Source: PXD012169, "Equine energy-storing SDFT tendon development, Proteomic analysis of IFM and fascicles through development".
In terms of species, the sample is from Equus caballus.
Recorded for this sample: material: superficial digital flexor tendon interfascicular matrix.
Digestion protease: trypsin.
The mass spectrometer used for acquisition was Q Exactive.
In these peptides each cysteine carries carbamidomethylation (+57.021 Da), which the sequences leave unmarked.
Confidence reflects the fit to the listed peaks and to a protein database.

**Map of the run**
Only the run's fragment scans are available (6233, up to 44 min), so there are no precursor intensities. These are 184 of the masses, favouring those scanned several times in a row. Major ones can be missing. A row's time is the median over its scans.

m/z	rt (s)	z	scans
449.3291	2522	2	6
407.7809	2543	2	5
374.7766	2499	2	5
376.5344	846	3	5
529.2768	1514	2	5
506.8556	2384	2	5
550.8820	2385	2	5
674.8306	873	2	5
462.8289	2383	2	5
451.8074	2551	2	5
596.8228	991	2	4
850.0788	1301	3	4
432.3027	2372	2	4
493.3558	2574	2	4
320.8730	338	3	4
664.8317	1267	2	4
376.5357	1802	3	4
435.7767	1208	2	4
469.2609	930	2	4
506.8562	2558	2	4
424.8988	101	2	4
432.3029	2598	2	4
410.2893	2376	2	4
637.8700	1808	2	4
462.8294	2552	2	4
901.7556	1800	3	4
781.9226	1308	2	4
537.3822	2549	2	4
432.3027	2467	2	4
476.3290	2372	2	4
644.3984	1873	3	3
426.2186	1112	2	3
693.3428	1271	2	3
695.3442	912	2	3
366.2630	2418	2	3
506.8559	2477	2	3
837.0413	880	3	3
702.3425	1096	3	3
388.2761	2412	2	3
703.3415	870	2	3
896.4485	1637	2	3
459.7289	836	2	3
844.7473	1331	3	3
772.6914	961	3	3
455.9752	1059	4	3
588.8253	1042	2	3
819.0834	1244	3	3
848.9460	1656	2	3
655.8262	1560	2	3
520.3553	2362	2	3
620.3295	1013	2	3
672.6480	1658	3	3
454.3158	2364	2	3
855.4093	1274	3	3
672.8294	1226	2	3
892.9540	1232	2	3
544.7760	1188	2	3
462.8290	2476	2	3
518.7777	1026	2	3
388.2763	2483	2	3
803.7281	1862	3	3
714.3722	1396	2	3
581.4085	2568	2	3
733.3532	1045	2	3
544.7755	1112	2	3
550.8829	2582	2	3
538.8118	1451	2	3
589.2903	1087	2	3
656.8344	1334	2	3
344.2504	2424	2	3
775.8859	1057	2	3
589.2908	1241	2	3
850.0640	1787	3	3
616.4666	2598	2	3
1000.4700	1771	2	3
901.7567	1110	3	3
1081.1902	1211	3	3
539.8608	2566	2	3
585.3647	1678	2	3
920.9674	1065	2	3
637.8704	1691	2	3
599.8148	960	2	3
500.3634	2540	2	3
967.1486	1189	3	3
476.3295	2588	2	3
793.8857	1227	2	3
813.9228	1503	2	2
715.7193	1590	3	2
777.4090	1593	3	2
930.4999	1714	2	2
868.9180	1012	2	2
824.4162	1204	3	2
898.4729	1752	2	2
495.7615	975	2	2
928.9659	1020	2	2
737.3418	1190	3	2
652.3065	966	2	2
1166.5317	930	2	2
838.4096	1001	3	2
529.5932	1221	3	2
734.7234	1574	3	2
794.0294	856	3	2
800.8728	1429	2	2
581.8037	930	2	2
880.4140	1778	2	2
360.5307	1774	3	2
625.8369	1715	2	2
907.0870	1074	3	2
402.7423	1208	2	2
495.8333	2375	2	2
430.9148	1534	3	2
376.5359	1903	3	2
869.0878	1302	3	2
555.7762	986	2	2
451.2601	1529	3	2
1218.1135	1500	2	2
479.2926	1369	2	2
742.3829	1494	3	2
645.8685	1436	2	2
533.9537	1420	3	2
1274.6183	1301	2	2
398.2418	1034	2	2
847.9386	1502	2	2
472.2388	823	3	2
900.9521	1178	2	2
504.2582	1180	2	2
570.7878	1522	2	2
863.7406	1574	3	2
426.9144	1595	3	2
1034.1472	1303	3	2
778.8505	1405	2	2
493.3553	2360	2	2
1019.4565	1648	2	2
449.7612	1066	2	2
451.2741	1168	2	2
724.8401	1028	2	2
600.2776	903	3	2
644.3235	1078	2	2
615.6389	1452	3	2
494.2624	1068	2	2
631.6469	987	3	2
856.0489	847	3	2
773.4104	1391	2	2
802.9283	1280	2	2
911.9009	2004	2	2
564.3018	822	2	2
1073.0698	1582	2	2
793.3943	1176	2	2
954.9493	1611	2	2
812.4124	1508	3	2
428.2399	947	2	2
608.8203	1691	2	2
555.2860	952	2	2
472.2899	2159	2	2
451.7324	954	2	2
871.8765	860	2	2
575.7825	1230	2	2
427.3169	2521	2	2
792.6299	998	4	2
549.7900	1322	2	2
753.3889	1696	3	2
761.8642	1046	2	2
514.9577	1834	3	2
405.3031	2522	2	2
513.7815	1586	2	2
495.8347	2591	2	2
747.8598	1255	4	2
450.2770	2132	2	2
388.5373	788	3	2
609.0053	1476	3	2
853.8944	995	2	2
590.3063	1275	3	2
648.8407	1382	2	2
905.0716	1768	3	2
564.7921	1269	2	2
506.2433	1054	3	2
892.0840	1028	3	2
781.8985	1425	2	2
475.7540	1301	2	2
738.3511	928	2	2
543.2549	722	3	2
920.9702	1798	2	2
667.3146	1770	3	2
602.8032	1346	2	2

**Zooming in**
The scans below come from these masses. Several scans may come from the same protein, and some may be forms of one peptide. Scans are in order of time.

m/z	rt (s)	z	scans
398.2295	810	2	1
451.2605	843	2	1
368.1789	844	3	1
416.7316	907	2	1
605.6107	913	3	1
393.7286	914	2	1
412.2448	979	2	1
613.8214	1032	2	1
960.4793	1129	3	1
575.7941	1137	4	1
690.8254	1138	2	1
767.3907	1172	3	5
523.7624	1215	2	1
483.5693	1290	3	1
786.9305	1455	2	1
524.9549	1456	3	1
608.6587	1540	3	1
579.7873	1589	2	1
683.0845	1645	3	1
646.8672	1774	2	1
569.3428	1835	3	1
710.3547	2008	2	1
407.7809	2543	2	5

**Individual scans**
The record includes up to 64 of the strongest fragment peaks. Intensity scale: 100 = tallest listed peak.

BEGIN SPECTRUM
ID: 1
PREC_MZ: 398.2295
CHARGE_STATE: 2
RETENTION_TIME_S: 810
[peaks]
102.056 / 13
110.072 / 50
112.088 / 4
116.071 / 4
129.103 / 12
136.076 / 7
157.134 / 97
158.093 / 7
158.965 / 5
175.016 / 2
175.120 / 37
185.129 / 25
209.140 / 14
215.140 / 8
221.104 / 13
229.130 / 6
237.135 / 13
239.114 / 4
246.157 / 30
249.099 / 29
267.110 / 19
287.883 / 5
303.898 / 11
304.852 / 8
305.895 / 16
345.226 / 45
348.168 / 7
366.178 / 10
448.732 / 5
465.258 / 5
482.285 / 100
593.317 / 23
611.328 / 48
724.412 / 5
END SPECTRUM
Candidate peptides:
1) ALEHVAR, probability 0.99
Interpreted peaks:
  102.056 immonium E
  110.072 immonium H
  112.088 immonium R-NH3
  157.134 a2
  158.093 y1-NH3
  175.120 y1
  185.129 b2
  209.140 internal HV-CO
  229.130 y2-NH3
  237.135 internal HV
  239.114 internal EH-CO
  246.157 y2
  249.099 internal EH-H2O
  267.110 internal EH
  345.226 y3
  348.168 internal EHV-H2O
  366.178 internal EHV
  465.258 y4-NH3
  482.285 y4
  593.317 y5-H2O
  611.328 y5
  724.412 y6

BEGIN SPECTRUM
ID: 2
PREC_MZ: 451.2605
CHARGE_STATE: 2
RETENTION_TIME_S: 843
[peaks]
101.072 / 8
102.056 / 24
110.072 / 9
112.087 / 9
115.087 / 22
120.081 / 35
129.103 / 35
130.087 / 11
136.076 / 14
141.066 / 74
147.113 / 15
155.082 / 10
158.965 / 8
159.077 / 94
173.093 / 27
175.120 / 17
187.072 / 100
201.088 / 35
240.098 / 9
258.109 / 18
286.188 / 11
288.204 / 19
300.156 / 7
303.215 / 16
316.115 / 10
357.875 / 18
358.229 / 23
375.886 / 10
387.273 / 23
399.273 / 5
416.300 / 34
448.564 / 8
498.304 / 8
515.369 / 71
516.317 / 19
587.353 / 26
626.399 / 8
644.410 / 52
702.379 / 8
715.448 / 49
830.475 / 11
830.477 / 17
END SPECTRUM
Candidate peptides:
1) ADAEVLRK, probability 0.99
Interpreted peaks:
  102.056 immonium E
  112.087 immonium R-NH3
  129.103 y1-H2O
  130.087 y1-NH3
  147.113 y1
  159.077 a2
  173.093 internal AE-CO
  187.072 b2
  201.088 internal AE
  240.098 b3-H2O
  258.109 b3
  286.188 y2-NH3
  300.156 internal AEV
  303.215 y2
  316.115 internal DAE
  358.229 y6²⁺
  399.273 y3-NH3
  416.300 y3
  498.304 internal EVLR
  515.369 y4
  626.399 y5-H2O
  644.410 y5
  715.448 y6
  830.475 y7

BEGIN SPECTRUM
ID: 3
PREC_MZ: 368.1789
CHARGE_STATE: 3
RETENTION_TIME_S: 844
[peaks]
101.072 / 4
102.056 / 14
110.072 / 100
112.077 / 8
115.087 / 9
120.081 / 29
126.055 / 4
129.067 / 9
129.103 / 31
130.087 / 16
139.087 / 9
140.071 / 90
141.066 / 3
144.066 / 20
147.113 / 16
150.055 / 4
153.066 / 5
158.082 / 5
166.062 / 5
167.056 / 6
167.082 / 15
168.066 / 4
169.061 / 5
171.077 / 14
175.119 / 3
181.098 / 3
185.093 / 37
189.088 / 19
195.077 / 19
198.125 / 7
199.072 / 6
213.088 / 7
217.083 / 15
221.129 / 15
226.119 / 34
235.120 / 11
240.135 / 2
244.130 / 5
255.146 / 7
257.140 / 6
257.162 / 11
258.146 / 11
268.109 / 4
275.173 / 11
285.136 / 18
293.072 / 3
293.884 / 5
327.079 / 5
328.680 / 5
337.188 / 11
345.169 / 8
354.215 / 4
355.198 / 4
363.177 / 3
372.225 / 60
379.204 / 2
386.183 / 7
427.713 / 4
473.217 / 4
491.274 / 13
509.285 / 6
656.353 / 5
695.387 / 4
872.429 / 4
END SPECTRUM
Candidate peptides:
1) ETDTFHPQK, probability 0.99
Interpreted peaks:
  101.072 immonium Q
  102.056 a1
  110.072 immonium H
  120.081 immonium F
  129.103 y1-H2O
  130.087 y1-NH3
  147.113 y1
  213.088 b2-H2O
  255.146 y4²⁺
  257.162 y2-H2O
  258.146 y2-NH3
  275.173 y2
  328.680 y5²⁺
  354.215 y3-H2O
  355.198 y3-NH3
  363.177 internal HPQ
  372.225 y3
  379.204 y6²⁺
  386.183 internal TFH
  427.713 y7-H2O²⁺
  491.274 y4-H2O
  509.285 y4
  656.353 y5
  872.429 y7

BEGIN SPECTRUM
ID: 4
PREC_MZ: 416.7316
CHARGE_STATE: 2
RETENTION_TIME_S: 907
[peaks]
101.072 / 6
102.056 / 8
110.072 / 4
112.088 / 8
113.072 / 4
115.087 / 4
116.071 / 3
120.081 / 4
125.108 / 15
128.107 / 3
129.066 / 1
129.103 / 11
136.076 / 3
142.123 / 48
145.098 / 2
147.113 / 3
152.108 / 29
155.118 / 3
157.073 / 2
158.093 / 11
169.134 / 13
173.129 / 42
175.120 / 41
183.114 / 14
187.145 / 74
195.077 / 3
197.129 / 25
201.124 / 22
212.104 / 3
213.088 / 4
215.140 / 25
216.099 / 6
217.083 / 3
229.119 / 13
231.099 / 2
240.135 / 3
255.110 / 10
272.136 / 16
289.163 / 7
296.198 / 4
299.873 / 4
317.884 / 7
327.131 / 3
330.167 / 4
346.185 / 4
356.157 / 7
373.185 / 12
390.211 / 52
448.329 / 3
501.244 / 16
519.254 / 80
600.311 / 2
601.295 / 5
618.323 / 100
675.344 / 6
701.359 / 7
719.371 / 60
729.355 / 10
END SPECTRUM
Candidate peptides:
1) LTVETNR, probability 0.99
Interpreted peaks:
  102.056 immonium E
  112.088 immonium R-NH3
  158.093 y1-NH3
  173.129 internal TV-CO
  175.120 y1
  183.114 internal TV-H2O
  187.145 a2
  197.129 b2-H2O
  201.124 internal TV
  213.088 internal ET-H2O
  215.140 b2
  216.099 internal TN
  229.119 internal VE
  231.099 internal ET
  272.136 y2-NH3
  289.163 y2
  296.198 b3-H2O
  330.167 internal TVE
  373.185 y3-NH3
  390.211 y3
  501.244 y4-H2O
  519.254 y4
  600.311 y5-H2O
  601.295 y5-NH3
  618.323 y5
  701.359 y6-H2O
  719.371 y6

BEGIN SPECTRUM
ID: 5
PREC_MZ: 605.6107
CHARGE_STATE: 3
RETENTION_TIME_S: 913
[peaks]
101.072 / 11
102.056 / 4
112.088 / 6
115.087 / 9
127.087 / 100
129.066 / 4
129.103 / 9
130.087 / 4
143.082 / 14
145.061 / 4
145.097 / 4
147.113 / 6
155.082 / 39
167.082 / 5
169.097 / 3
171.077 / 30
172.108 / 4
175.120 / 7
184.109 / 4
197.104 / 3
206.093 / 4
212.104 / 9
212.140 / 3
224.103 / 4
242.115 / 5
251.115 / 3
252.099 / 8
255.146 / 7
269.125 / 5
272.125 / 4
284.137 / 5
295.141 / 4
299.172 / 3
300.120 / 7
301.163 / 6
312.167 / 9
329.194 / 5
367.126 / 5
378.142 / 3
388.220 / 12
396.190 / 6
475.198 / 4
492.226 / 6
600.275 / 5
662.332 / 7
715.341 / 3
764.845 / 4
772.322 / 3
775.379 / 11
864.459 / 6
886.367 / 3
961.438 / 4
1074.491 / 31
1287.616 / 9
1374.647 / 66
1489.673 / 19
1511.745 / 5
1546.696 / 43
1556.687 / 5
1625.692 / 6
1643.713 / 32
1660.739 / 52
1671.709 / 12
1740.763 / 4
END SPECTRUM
Candidate peptides:
1) GPNGDSGRP[Oxidation]GEP[Oxidation]GLM[Oxidation]GP[Oxidation]R, probability 0.75
Interpreted peaks:
  102.056 immonium E
  112.088 immonium R-NH3
  127.087 a2
  143.082 internal P[Oxidation]G-CO
  145.061 internal SG
  155.082 b2
  171.077 internal P[Oxidation]G
  175.120 y1
  184.109 internal PN-CO
  212.104 internal PN
  251.115 b3-H2O
  252.099 b3-NH3
  269.125 b3
  300.120 internal P[Oxidation]GE
  301.163 internal SGR
  475.198 y4-NH3
  492.226 y4
  662.332 y6
  764.845 y15-H2O²⁺
  775.379 y7
  961.438 y9
  1074.491 y10
  1287.616 y12
  1374.647 y13
  1489.673 y14
  1546.696 y15
  1643.713 y16-NH3
  1660.739 y16
  1740.763 y17-NH3

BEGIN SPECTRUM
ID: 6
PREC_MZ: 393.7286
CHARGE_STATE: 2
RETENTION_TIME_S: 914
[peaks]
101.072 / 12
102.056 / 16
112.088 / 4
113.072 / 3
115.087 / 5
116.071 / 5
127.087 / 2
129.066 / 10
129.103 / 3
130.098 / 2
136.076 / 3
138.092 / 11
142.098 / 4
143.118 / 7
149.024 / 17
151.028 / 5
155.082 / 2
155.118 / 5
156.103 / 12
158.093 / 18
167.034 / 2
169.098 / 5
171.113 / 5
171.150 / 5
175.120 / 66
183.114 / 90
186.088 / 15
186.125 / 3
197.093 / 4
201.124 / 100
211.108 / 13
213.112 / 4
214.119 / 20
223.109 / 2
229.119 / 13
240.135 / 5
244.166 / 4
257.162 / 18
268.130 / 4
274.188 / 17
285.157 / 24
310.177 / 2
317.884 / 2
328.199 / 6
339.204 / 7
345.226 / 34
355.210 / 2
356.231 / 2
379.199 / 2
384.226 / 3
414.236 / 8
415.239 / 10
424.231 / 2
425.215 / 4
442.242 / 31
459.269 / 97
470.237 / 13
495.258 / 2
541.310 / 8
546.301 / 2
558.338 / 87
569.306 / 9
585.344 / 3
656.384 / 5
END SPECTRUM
Candidate peptides:
1) EVVNAVR, probability 0.98
Interpreted peaks:
  102.056 a1
  112.088 immonium R-NH3
  143.118 internal AV-CO
  158.093 y1-NH3
  171.113 internal AV
  175.120 y1
  186.088 internal NA
  186.125 internal VN-CO
  201.124 a2
  211.108 b2-H2O
  214.119 internal VN
  229.119 b2
  257.162 y2-NH3
  274.188 y2
  285.157 internal VNA
  310.177 b3-H2O
  328.199 y3-NH3
  345.226 y3
  384.226 internal VVNA
  442.242 y4-NH3
  459.269 y4
  495.258 b5-H2O
  541.310 y5-NH3
  558.338 y5

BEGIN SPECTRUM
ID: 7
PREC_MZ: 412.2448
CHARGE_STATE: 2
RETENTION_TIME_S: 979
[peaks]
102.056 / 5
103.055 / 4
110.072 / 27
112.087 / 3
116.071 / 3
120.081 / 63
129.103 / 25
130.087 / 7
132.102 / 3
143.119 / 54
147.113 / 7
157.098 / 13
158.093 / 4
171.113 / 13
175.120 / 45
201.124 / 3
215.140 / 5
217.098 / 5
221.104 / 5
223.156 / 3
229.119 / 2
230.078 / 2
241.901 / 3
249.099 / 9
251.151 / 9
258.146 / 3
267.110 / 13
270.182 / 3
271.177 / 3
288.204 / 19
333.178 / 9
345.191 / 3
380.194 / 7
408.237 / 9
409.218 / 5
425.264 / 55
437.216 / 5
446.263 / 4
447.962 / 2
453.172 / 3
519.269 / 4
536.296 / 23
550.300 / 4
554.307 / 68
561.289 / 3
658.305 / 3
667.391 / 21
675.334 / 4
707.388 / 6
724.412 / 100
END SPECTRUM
Candidate peptides:
1) VGIEHLR, probability 0.99
Interpreted peaks:
  102.056 immonium E
  110.072 immonium H
  112.087 immonium R-NH3
  129.103 a2
  143.119 internal GI-CO
  157.098 b2
  158.093 y1-NH3
  171.113 internal GI
  175.120 y1
  223.156 internal HL-CO
  249.099 internal EH-H2O
  251.151 internal HL
  267.110 internal EH
  270.182 b3
  271.177 y2-NH3
  288.204 y2
  380.194 internal IEH
  408.237 y3-NH3
  425.264 y3
  437.216 internal GIEH
  536.296 y4-H2O
  554.307 y4
  667.391 y5
  707.388 y6-NH3
  724.412 y6
Likely also present: FNDLGEK [z=2] - y1 147.113, y3 333.178, y4 446.263, y5 561.289, y6 675.334

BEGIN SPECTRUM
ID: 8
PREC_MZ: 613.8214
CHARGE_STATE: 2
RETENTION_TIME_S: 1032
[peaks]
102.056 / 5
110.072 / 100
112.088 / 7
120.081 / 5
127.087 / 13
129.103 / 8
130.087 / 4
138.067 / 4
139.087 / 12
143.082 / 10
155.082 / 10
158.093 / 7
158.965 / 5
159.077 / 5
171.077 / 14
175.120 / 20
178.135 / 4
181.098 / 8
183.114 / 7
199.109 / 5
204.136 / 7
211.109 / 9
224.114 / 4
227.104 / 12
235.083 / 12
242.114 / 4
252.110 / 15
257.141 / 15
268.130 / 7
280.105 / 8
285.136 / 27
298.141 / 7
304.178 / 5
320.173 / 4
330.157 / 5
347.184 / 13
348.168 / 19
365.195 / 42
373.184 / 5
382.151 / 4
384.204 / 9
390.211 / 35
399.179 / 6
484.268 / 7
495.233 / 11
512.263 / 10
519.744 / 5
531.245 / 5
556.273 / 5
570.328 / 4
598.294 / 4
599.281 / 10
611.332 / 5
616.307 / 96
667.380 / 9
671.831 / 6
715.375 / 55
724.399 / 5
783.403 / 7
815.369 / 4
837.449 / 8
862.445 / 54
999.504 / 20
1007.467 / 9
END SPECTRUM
Candidate peptides:
1) LNHFVPEAGSR, probability 0.99
Interpreted peaks:
  102.056 immonium E
  110.072 immonium H
  112.088 immonium R-NH3
  120.081 immonium F
  158.093 y1-NH3
  175.120 y1
  199.109 internal PE-CO
  211.109 b2-NH3
  224.114 internal NH-CO
  227.104 internal PE
  252.110 internal NH
  257.141 internal HF-CO
  285.136 internal HF
  298.141 internal PEA
  347.184 b3-H2O
  348.168 b3-NH3
  365.195 b3
  373.184 y4-NH3
  384.204 internal HFV
  390.211 y4
  399.179 internal NHF
  484.268 a4
  495.233 b4-NH3
  512.263 b4
  598.294 y6-H2O
  599.281 y6-NH3
  611.332 b5
  616.307 y6
  715.375 y7
  862.445 y8
  999.504 y9

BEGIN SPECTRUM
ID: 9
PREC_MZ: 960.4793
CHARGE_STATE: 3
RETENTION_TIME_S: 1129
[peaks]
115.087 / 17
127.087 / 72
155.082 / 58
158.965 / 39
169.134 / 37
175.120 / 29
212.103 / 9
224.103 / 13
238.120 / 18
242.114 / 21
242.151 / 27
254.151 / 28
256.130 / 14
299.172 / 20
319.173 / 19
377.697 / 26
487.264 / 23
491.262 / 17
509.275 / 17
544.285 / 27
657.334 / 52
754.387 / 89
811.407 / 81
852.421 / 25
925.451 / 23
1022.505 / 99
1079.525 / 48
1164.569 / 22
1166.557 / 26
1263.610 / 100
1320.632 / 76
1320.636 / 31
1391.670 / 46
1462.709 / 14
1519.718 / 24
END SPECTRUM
Candidate peptides:
1) GP[Oxidation]KGENGPVGPTGPVGAAGPSGPNGPP[Oxidation]GPAGSR, probability 0.25
2) GPKGENGP[Oxidation]VGPTGPVGAAGPSGPNGPP[Oxidation]GPAGSR, probability 0.20
The fragments leave the site open.
Interpreted peaks, taking the likeliest candidate:
  127.087 internal GP-CO
  155.082 internal GP
  175.120 y1
  212.103 internal PN
  224.103 internal GPS-H2O
  238.120 internal GPT-H2O
  242.114 internal GPS
  242.151 internal P[Oxidation]K
  254.151 internal GPV
  256.130 internal GPT
  299.172 b3
  319.173 y3
  377.697 y8²⁺
  487.264 y5
  509.275 internal PVGPTG
  544.285 y6
  657.334 y7
  754.387 y8
  811.407 y9
  852.421 b9
  925.451 y10
  1022.505 y11
  1079.525 y12
  1164.569 b13
  1166.557 y13
  1263.610 y14
  1320.632 y15
  1391.670 y16
  1462.709 y17
  1519.718 y18

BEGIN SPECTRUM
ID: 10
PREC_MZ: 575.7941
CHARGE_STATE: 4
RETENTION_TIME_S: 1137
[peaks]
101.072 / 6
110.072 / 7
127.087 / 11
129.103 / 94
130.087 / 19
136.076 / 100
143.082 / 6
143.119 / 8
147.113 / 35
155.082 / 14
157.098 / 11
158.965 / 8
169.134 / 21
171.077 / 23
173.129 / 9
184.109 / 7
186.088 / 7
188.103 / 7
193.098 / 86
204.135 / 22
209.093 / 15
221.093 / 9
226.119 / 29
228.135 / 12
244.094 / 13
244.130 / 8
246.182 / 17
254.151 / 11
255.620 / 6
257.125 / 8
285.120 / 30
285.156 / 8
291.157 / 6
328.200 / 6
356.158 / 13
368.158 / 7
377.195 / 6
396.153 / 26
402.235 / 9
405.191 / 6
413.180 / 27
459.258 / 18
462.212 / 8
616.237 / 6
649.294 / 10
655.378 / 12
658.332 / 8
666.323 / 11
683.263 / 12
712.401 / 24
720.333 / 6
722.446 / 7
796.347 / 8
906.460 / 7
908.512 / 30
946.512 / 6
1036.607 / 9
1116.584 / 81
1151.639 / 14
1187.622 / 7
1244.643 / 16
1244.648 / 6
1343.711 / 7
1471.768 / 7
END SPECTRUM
Candidate peptides:
1) GYP[Oxidation]GNAGPVGAVGAP[Oxidation]GPHGPVGPTGK, probability 0.75
Interpreted peaks:
  110.072 immonium H
  127.087 internal GP-CO
  129.103 y1-H2O
  130.087 y1-NH3
  136.076 immonium Y
  143.082 internal P[Oxidation]G-CO
  147.113 y1
  155.082 internal GP
  157.098 internal VG
  171.077 internal P[Oxidation]G
  186.088 internal NA
  193.098 a2
  204.135 y2
  221.093 b2
  226.119 internal AGP
  228.135 internal VGA
  254.151 internal GPV
  285.120 internal P[Oxidation]GN
  285.156 internal GAVG
  356.158 internal P[Oxidation]GNA
  402.235 y4
  405.191 internal P[Oxidation]GPH
  413.180 internal P[Oxidation]GNAG
  459.258 y5
  462.212 internal P[Oxidation]GPHG
  616.237 b7-NH3
  655.378 y7
  712.401 y8
  946.512 y10
  1116.584 y12
  1187.622 y13
  1244.643 y14
  1343.711 y15
  1471.768 y17

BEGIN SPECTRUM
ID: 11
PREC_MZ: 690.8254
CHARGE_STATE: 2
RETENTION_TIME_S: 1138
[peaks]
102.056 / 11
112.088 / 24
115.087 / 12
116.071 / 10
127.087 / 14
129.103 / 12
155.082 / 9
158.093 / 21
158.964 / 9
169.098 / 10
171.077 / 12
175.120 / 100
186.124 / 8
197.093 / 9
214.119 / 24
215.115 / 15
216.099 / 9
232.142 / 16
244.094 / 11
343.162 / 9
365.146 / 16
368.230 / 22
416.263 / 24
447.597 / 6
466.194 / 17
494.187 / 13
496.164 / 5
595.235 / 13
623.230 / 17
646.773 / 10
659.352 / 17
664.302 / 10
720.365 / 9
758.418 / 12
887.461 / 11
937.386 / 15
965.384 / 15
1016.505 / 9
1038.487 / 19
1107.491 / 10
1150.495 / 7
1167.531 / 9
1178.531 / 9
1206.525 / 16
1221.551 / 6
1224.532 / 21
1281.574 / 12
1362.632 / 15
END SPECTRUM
Candidate peptides:
1) VNEEEVGGEALGR, carrying a sodium ion in place of a proton (+21.982 Da) at an undetermined site, probability 0.90
Interpreted peaks:
  102.056 immonium E
  112.088 immonium R-NH3
  158.093 y1-NH3
  175.120 y1
  186.124 a2
  197.093 b2-NH3
  214.119 b2
  215.115 y2-NH3
  232.142 y2
  244.094 internal GGE
  343.162 internal EVGG
  365.146 b3
  416.263 y4
  466.194 a4
  494.187 b4
  595.235 a5
  623.230 b5
  659.352 y7
  758.418 y8
  887.461 y9
  937.386 a9
  965.384 b9
  1016.505 y10
  1150.495 y11-NH3
  1167.531 y11
  1178.531 a12
  1206.525 b12
  1281.574 y12

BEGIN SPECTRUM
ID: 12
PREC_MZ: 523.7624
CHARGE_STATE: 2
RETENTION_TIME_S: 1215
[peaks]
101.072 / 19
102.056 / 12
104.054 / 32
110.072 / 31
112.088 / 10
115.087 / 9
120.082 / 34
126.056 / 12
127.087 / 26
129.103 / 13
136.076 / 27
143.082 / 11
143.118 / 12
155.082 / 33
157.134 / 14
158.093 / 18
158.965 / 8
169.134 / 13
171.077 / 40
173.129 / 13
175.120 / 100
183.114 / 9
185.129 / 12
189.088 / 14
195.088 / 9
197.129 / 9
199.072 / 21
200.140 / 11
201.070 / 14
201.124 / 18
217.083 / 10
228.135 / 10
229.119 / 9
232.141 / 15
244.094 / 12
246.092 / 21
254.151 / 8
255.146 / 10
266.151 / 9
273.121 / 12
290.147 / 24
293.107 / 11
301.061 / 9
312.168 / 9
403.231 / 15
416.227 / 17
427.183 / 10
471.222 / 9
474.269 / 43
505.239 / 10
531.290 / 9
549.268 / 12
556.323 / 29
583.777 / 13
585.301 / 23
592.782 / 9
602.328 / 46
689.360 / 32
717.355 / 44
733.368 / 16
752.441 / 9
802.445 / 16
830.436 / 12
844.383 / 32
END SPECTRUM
Candidate peptides:
1) ESLDQALDR, probability 0.99
Interpreted peaks:
  101.072 immonium Q
  102.056 a1
  112.088 immonium R-NH3
  158.093 y1-NH3
  175.120 y1
  189.088 a2
  199.072 b2-H2O
  217.083 b2
  273.121 y2-NH3
  290.147 y2
  403.231 y3
  427.183 b4-H2O
  474.269 y4
  585.301 y5-NH3
  602.328 y5
  717.355 y6
  830.436 y7

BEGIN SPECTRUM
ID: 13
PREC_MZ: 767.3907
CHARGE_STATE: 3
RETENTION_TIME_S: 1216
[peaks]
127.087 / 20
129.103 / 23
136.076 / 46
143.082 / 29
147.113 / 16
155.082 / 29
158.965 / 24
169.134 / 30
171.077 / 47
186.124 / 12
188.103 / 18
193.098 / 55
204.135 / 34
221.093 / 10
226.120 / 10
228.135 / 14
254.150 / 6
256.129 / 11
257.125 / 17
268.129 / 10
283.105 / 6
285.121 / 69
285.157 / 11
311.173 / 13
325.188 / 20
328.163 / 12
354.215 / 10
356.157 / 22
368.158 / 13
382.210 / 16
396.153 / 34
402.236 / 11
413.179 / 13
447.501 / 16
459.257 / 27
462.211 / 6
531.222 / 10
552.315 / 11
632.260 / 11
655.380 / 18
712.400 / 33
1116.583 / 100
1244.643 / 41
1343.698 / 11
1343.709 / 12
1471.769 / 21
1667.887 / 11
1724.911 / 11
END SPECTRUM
Candidate peptides:
1) GYP[Oxidation]GNAGPVGAVGAP[Oxidation]GPHGPVGPTGK, probability 0.65
Interpreted peaks:
  127.087 internal GP-CO
  129.103 y1-H2O
  136.076 immonium Y
  143.082 internal P[Oxidation]G-CO
  147.113 y1
  155.082 internal GP
  171.077 internal P[Oxidation]G
  186.124 y2-H2O
  193.098 a2
  204.135 y2
  221.093 b2
  226.120 internal AGP
  228.135 internal VGA
  254.150 internal GPV
  256.129 internal GPT
  268.129 internal P[Oxidation]GP
  285.121 internal P[Oxidation]GN
  285.157 internal GAVG
  311.173 internal GPVG
  325.188 internal AGPV
  356.157 internal P[Oxidation]GNA
  402.236 y4
  413.179 internal P[Oxidation]GNAG
  459.257 y5
  462.211 internal P[Oxidation]GPHG
  655.380 y7
  712.400 y8
  1116.583 y12
  1244.643 y14
  1343.709 y15
  1471.769 y17
  1667.887 y19
  1724.911 y20

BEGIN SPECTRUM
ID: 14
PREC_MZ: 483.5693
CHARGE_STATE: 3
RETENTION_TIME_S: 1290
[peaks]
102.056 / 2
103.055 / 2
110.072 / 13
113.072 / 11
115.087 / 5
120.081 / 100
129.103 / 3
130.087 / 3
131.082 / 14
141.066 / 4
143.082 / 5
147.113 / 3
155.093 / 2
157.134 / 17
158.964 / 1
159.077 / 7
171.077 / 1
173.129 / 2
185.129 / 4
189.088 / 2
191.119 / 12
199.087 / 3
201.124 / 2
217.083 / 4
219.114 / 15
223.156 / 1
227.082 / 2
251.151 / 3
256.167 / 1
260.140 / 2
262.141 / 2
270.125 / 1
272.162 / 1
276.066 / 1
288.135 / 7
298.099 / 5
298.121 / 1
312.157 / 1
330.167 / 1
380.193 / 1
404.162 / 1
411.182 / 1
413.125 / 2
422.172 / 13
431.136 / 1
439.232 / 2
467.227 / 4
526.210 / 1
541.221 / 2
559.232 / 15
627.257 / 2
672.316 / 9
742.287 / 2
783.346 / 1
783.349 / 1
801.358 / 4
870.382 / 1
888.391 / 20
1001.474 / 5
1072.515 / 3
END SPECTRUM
Candidate peptides:
1) GTFAALSELHCDK, probability 0.99
Interpreted peaks:
  102.056 immonium E
  110.072 immonium H
  115.087 internal AA-CO
  120.081 immonium F
  129.103 y1-H2O
  130.087 y1-NH3
  131.082 a2
  141.066 b2-H2O
  143.082 internal AA
  147.113 y1
  157.134 internal AL-CO
  159.077 b2
  173.129 internal LS-CO
  185.129 internal AL
  189.088 internal SE-CO
  191.119 internal FA-CO
  201.124 internal LS
  217.083 internal SE
  219.114 internal FA
  223.156 internal LH-CO
  251.151 internal LH
  256.167 internal AAL
  262.141 y2
  272.162 internal ALS
  276.066 internal CD
  288.135 b3-H2O
  298.099 internal HC
  312.157 internal LSE-H2O
  330.167 internal LSE
  380.193 internal ELH
  404.162 y3-H2O
  411.182 internal LHC
  413.125 internal HCD
  422.172 y3
  467.227 internal SELH
  526.210 internal LHCD
  541.221 y4-H2O
  559.232 y4
  672.316 y5
  783.346 y6-H2O
  801.358 y6
  870.382 y7-H2O
  888.391 y7
  1001.474 y8
  1072.515 y9

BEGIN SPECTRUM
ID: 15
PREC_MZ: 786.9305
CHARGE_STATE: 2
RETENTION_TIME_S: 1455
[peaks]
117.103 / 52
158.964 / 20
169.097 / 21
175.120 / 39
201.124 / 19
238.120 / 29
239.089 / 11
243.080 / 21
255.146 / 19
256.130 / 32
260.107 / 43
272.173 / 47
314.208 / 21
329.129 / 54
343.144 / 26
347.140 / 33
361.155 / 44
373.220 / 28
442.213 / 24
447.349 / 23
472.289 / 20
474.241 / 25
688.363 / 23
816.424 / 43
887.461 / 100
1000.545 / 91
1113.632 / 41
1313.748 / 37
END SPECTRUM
Candidate peptides:
1) VCSLLLAQSEVTPR, probability 0.99
Interpreted peaks:
  175.120 y1
  201.124 internal SL
  255.146 y2-NH3
  260.107 b2
  272.173 y2
  314.208 internal SLL
  329.129 b3-H2O
  343.144 internal CSL-H2O
  347.140 b3
  361.155 internal CSL
  373.220 y3
  442.213 b4-H2O
  472.289 y4
  474.241 internal CSLL
  688.363 y6
  816.424 y7
  887.461 y8
  1000.545 y9
  1113.632 y10
  1313.748 y12

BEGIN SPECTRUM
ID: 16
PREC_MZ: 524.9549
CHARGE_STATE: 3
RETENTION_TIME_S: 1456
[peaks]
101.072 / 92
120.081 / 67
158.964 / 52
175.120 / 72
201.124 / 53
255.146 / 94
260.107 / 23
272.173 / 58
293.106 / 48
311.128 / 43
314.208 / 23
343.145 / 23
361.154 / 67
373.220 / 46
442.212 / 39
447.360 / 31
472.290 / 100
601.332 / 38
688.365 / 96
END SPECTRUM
The same neutral mass as scan 15, at another charge and at about the same time. The peaks in common include that scan's b2, y1, y2, y3, y4 and y6.
Candidate peptides:
1) VCSLLLAQSEVTPR, probability 0.99
Interpreted peaks:
  101.072 immonium Q
  175.120 y1
  201.124 internal SL
  255.146 y2-NH3
  260.107 b2
  272.173 y2
  314.208 internal SLL
  343.145 internal CSL-H2O
  361.154 internal CSL
  373.220 y3
  442.212 b4-H2O
  472.290 y4
  601.332 y5
  688.365 y6

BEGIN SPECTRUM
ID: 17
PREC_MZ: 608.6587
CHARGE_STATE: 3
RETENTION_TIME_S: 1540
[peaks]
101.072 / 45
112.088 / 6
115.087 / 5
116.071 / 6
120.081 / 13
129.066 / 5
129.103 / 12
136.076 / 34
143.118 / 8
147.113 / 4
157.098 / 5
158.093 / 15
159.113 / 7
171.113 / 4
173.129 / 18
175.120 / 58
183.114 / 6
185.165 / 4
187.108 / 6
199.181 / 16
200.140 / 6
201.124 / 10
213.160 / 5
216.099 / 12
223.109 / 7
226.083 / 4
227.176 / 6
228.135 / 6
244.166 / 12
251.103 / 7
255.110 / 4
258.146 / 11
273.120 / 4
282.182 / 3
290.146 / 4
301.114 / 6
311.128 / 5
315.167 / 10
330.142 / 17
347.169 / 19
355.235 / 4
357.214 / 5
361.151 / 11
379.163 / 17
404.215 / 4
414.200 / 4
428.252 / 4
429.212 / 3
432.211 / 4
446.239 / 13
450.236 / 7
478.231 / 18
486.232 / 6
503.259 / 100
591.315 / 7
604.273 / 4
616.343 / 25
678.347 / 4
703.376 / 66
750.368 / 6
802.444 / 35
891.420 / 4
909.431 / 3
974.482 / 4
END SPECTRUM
Candidate peptides:
1) YSQVISSSGIVSLGVGDR, probability 0.99
Interpreted peaks:
  101.072 immonium Q
  112.088 immonium R-NH3
  129.103 internal GV-CO
  136.076 immonium Y
  143.118 internal GI-CO
  157.098 internal GV
  158.093 y1-NH3
  159.113 internal VS-CO
  171.113 internal GI
  173.129 internal IS-CO
  175.120 y1
  183.114 internal IS-H2O
  185.165 internal VI-CO
  187.108 internal VS
  200.140 internal QV-CO
  201.124 internal IS
  213.160 internal VI
  216.099 internal SQ
  223.109 a2
  228.135 internal QV
  251.103 b2
  258.146 internal SGI
  273.120 y2-NH3
  290.146 y2
  315.167 internal SQV
  330.142 y3-NH3
  347.169 y3
  357.214 internal SGIV
  361.151 b3-H2O
  379.163 b3
  428.252 internal SQVI
  429.212 y4-NH3
  446.239 y4
  450.236 a4
  478.231 b4
  486.232 y5-NH3
  503.259 y5
  591.315 b5
  616.343 y6
  678.347 b6
  703.376 y7
  802.444 y8
  891.420 b9-H2O
  909.431 b9

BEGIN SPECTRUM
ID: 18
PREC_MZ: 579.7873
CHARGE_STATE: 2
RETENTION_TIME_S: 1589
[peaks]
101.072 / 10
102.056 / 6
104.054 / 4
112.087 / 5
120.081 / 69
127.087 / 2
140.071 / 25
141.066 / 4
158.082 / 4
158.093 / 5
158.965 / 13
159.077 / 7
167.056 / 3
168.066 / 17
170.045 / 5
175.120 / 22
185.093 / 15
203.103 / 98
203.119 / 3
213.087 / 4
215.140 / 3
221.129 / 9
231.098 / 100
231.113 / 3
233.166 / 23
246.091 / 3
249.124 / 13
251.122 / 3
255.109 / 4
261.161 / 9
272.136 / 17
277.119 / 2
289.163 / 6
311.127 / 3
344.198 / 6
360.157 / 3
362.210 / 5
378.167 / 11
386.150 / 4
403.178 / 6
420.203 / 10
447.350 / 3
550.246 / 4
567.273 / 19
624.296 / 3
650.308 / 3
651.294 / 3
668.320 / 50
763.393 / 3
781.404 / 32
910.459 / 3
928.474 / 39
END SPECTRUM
Candidate peptides:
1) TEFLTFMNR, probability 0.99
Interpreted peaks:
  102.056 immonium E
  104.054 immonium M
  112.087 immonium R-NH3
  120.081 immonium F
  158.093 y1-NH3
  175.120 y1
  203.103 a2
  213.087 b2-H2O
  215.140 internal LT
  221.129 internal TF-CO
  231.098 b2
  231.113 internal TF-H2O
  233.166 internal FL-CO
  246.091 internal MN
  249.124 internal TF
  261.161 internal FL
  272.136 y2-NH3
  277.119 internal EF
  289.163 y2
  344.198 internal FLT-H2O
  360.157 b3-H2O
  362.210 internal FLT
  378.167 b3
  403.178 y3-NH3
  420.203 y3
  550.246 y4-NH3
  567.273 y4
  650.308 y5-H2O
  651.294 y5-NH3
  668.320 y5
  763.393 y6-H2O
  781.404 y6
  910.459 y7-H2O
  928.474 y7

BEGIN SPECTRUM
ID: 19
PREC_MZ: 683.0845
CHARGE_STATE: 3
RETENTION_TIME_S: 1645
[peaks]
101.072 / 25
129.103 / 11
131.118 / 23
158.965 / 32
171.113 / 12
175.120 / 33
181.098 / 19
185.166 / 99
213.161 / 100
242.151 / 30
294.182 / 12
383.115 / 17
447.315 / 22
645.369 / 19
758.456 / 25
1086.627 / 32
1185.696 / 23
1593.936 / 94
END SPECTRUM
Candidate peptides:
1) IVLQPPTIVTQVIEVNKR, probability 0.90
Interpreted peaks:
  101.072 immonium Q
  175.120 y1
  185.166 a2
  213.161 b2
  242.151 internal LQ
  645.369 y5
  758.456 y6
  1086.627 y9
  1185.696 y10
  1593.936 y14

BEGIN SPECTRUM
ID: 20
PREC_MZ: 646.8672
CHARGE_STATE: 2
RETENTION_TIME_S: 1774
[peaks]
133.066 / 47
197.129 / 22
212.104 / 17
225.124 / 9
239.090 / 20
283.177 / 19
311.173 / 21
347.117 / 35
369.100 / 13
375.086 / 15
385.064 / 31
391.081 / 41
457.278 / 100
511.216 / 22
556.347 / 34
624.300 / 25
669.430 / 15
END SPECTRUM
Candidate peptides:
1) [Gln->pyro-Glu]-QIGDNLIVPGGVK, probability 0.90
Interpreted peaks:
  197.129 a2
  212.104 internal PGG
  225.124 b2
  311.173 internal VPGG
  457.278 y5
  511.216 b5
  556.347 y6
  624.300 b6
  669.430 y7

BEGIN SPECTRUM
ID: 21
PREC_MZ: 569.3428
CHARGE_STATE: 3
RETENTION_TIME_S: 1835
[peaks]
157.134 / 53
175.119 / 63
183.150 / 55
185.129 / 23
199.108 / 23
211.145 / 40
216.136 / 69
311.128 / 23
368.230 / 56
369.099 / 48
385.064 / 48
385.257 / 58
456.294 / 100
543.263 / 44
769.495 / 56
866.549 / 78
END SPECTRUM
Candidate peptides:
1) IAPLQGM[Oxidation]LPSLLAPLR, probability 0.90
Interpreted peaks:
  157.134 a2
  175.119 y1
  183.150 internal PL-CO
  185.129 b2
  211.145 internal PL
  368.230 y3-NH3
  385.257 y3
  456.294 y4
  543.263 internal PLQGM[Oxidation]
  769.495 y7
  866.549 y8

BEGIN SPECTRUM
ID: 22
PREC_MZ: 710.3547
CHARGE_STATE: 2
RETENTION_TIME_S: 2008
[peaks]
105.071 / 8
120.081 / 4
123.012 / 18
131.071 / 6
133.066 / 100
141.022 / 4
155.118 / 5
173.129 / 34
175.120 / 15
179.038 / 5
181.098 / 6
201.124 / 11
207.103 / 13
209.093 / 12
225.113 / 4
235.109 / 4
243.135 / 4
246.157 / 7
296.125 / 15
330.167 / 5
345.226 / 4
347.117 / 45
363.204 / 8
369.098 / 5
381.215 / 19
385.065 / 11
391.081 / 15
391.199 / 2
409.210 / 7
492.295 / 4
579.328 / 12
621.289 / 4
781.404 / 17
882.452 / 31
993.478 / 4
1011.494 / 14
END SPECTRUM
Candidate peptides:
1) [Gln->pyro-Glu]-QPSLETAMSFVAR, probability 0.99
Interpreted peaks:
  120.081 immonium F
  175.120 y1
  181.098 a2
  209.093 b2
  246.157 y2
  296.125 b3
  330.167 internal SLE
  345.226 y3
  381.215 a4
  409.210 b4
  492.295 y4
  579.328 y5
  621.289 b6-H2O
  781.404 y7
  882.452 y8
  993.478 y9-H2O
  1011.494 y9

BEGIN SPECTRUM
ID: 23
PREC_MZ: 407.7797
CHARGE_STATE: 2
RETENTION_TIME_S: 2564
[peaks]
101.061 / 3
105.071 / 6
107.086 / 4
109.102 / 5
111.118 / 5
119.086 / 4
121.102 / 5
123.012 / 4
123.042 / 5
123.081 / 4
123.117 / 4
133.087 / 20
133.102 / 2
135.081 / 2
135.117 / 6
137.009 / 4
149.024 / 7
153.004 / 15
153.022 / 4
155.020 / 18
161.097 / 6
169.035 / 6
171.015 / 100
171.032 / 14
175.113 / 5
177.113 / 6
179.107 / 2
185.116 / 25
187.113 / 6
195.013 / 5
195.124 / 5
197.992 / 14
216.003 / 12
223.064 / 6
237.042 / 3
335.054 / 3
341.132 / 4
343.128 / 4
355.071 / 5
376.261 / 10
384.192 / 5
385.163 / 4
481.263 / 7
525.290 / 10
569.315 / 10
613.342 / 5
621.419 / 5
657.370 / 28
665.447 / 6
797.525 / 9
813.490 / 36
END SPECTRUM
Candidate peptides: unknown

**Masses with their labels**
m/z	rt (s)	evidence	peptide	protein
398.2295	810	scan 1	ALEHVAR	COL6A3
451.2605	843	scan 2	ADAEVLRK	ANXA5
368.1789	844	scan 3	ETDTFHPQK	NID1
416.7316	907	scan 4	LTVETNR	IGHM
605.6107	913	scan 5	GPNGDSGRP[Oxidation]GEP[Oxidation]GLM[Oxidation]GP[Oxidation]R (uncertain)	COL1A2, if the peptide is right
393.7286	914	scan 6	EVVNAVR	COL6A3
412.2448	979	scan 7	VGIEHLR	COL6A3
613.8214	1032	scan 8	LNHFVPEAGSR	COL6A3
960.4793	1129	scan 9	GP[Oxidation]KGENGPVGPTGPVGAAGPSGPNGPP[Oxidation]GPAGSR (only a guess)	COL1A2, if the peptide is right
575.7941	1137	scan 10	GYP[Oxidation]GNAGPVGAVGAP[Oxidation]GPHGPVGPTGK (uncertain)	COL1A2, if the peptide is right
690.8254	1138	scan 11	VNEEEVGGEALGR, carrying a sodium ion in place of a proton (+21.982 Da) at an undetermined site	HBB (or a close relative)
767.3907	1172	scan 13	GYP[Oxidation]GNAGPVGAVGAP[Oxidation]GPHGPVGPTGK (uncertain)	COL1A2, if the peptide is right
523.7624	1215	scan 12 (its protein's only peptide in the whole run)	ESLDQALDR	LAMA4 (rests on one peptide)
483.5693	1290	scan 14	GTFAALSELHCDK	HBB (or a close relative)
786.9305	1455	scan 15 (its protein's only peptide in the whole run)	VCSLLLAQSEVTPR	CD34 (rests on one peptide)
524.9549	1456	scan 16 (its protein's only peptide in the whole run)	VCSLLLAQSEVTPR	CD34 (rests on one peptide)
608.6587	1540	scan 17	YSQVISSSGIVSLGVGDR	COL6A3
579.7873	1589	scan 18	TEFLTFMNR	S100A11
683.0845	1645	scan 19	IVLQPPTIVTQVIEVNKR	COL6A3
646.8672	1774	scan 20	[Gln->pyro-Glu]-QIGDNLIVPGGVK	DPYSL3
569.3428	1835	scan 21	IAPLQGM[Oxidation]LPSLLAPLR	COL6A3
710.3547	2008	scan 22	[Gln->pyro-Glu]-QPSLETAMSFVAR	COL6A3
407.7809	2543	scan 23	likely an ethoxylated polymer, in a series 44.026 Da apart in neutral mass	-

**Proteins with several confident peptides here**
- Scans 1, 6, 7, 8, 17, 19, 21 and 22: 8 peptides of Collagen alpha-3(VI) chain (COL6A3, A0A5F5PTP6). These scans cover residues 533-550, 613-619, 716-731, 1625-1631, 1665-1682, 1827-1844 and 2590-2602 of its 3273 residues.
- Scans 11 and 14: 2 peptides of Hemoglobin subunit beta (HBB, P02062). These scans cover residues 18-30 and 83-95 of its 146 residues.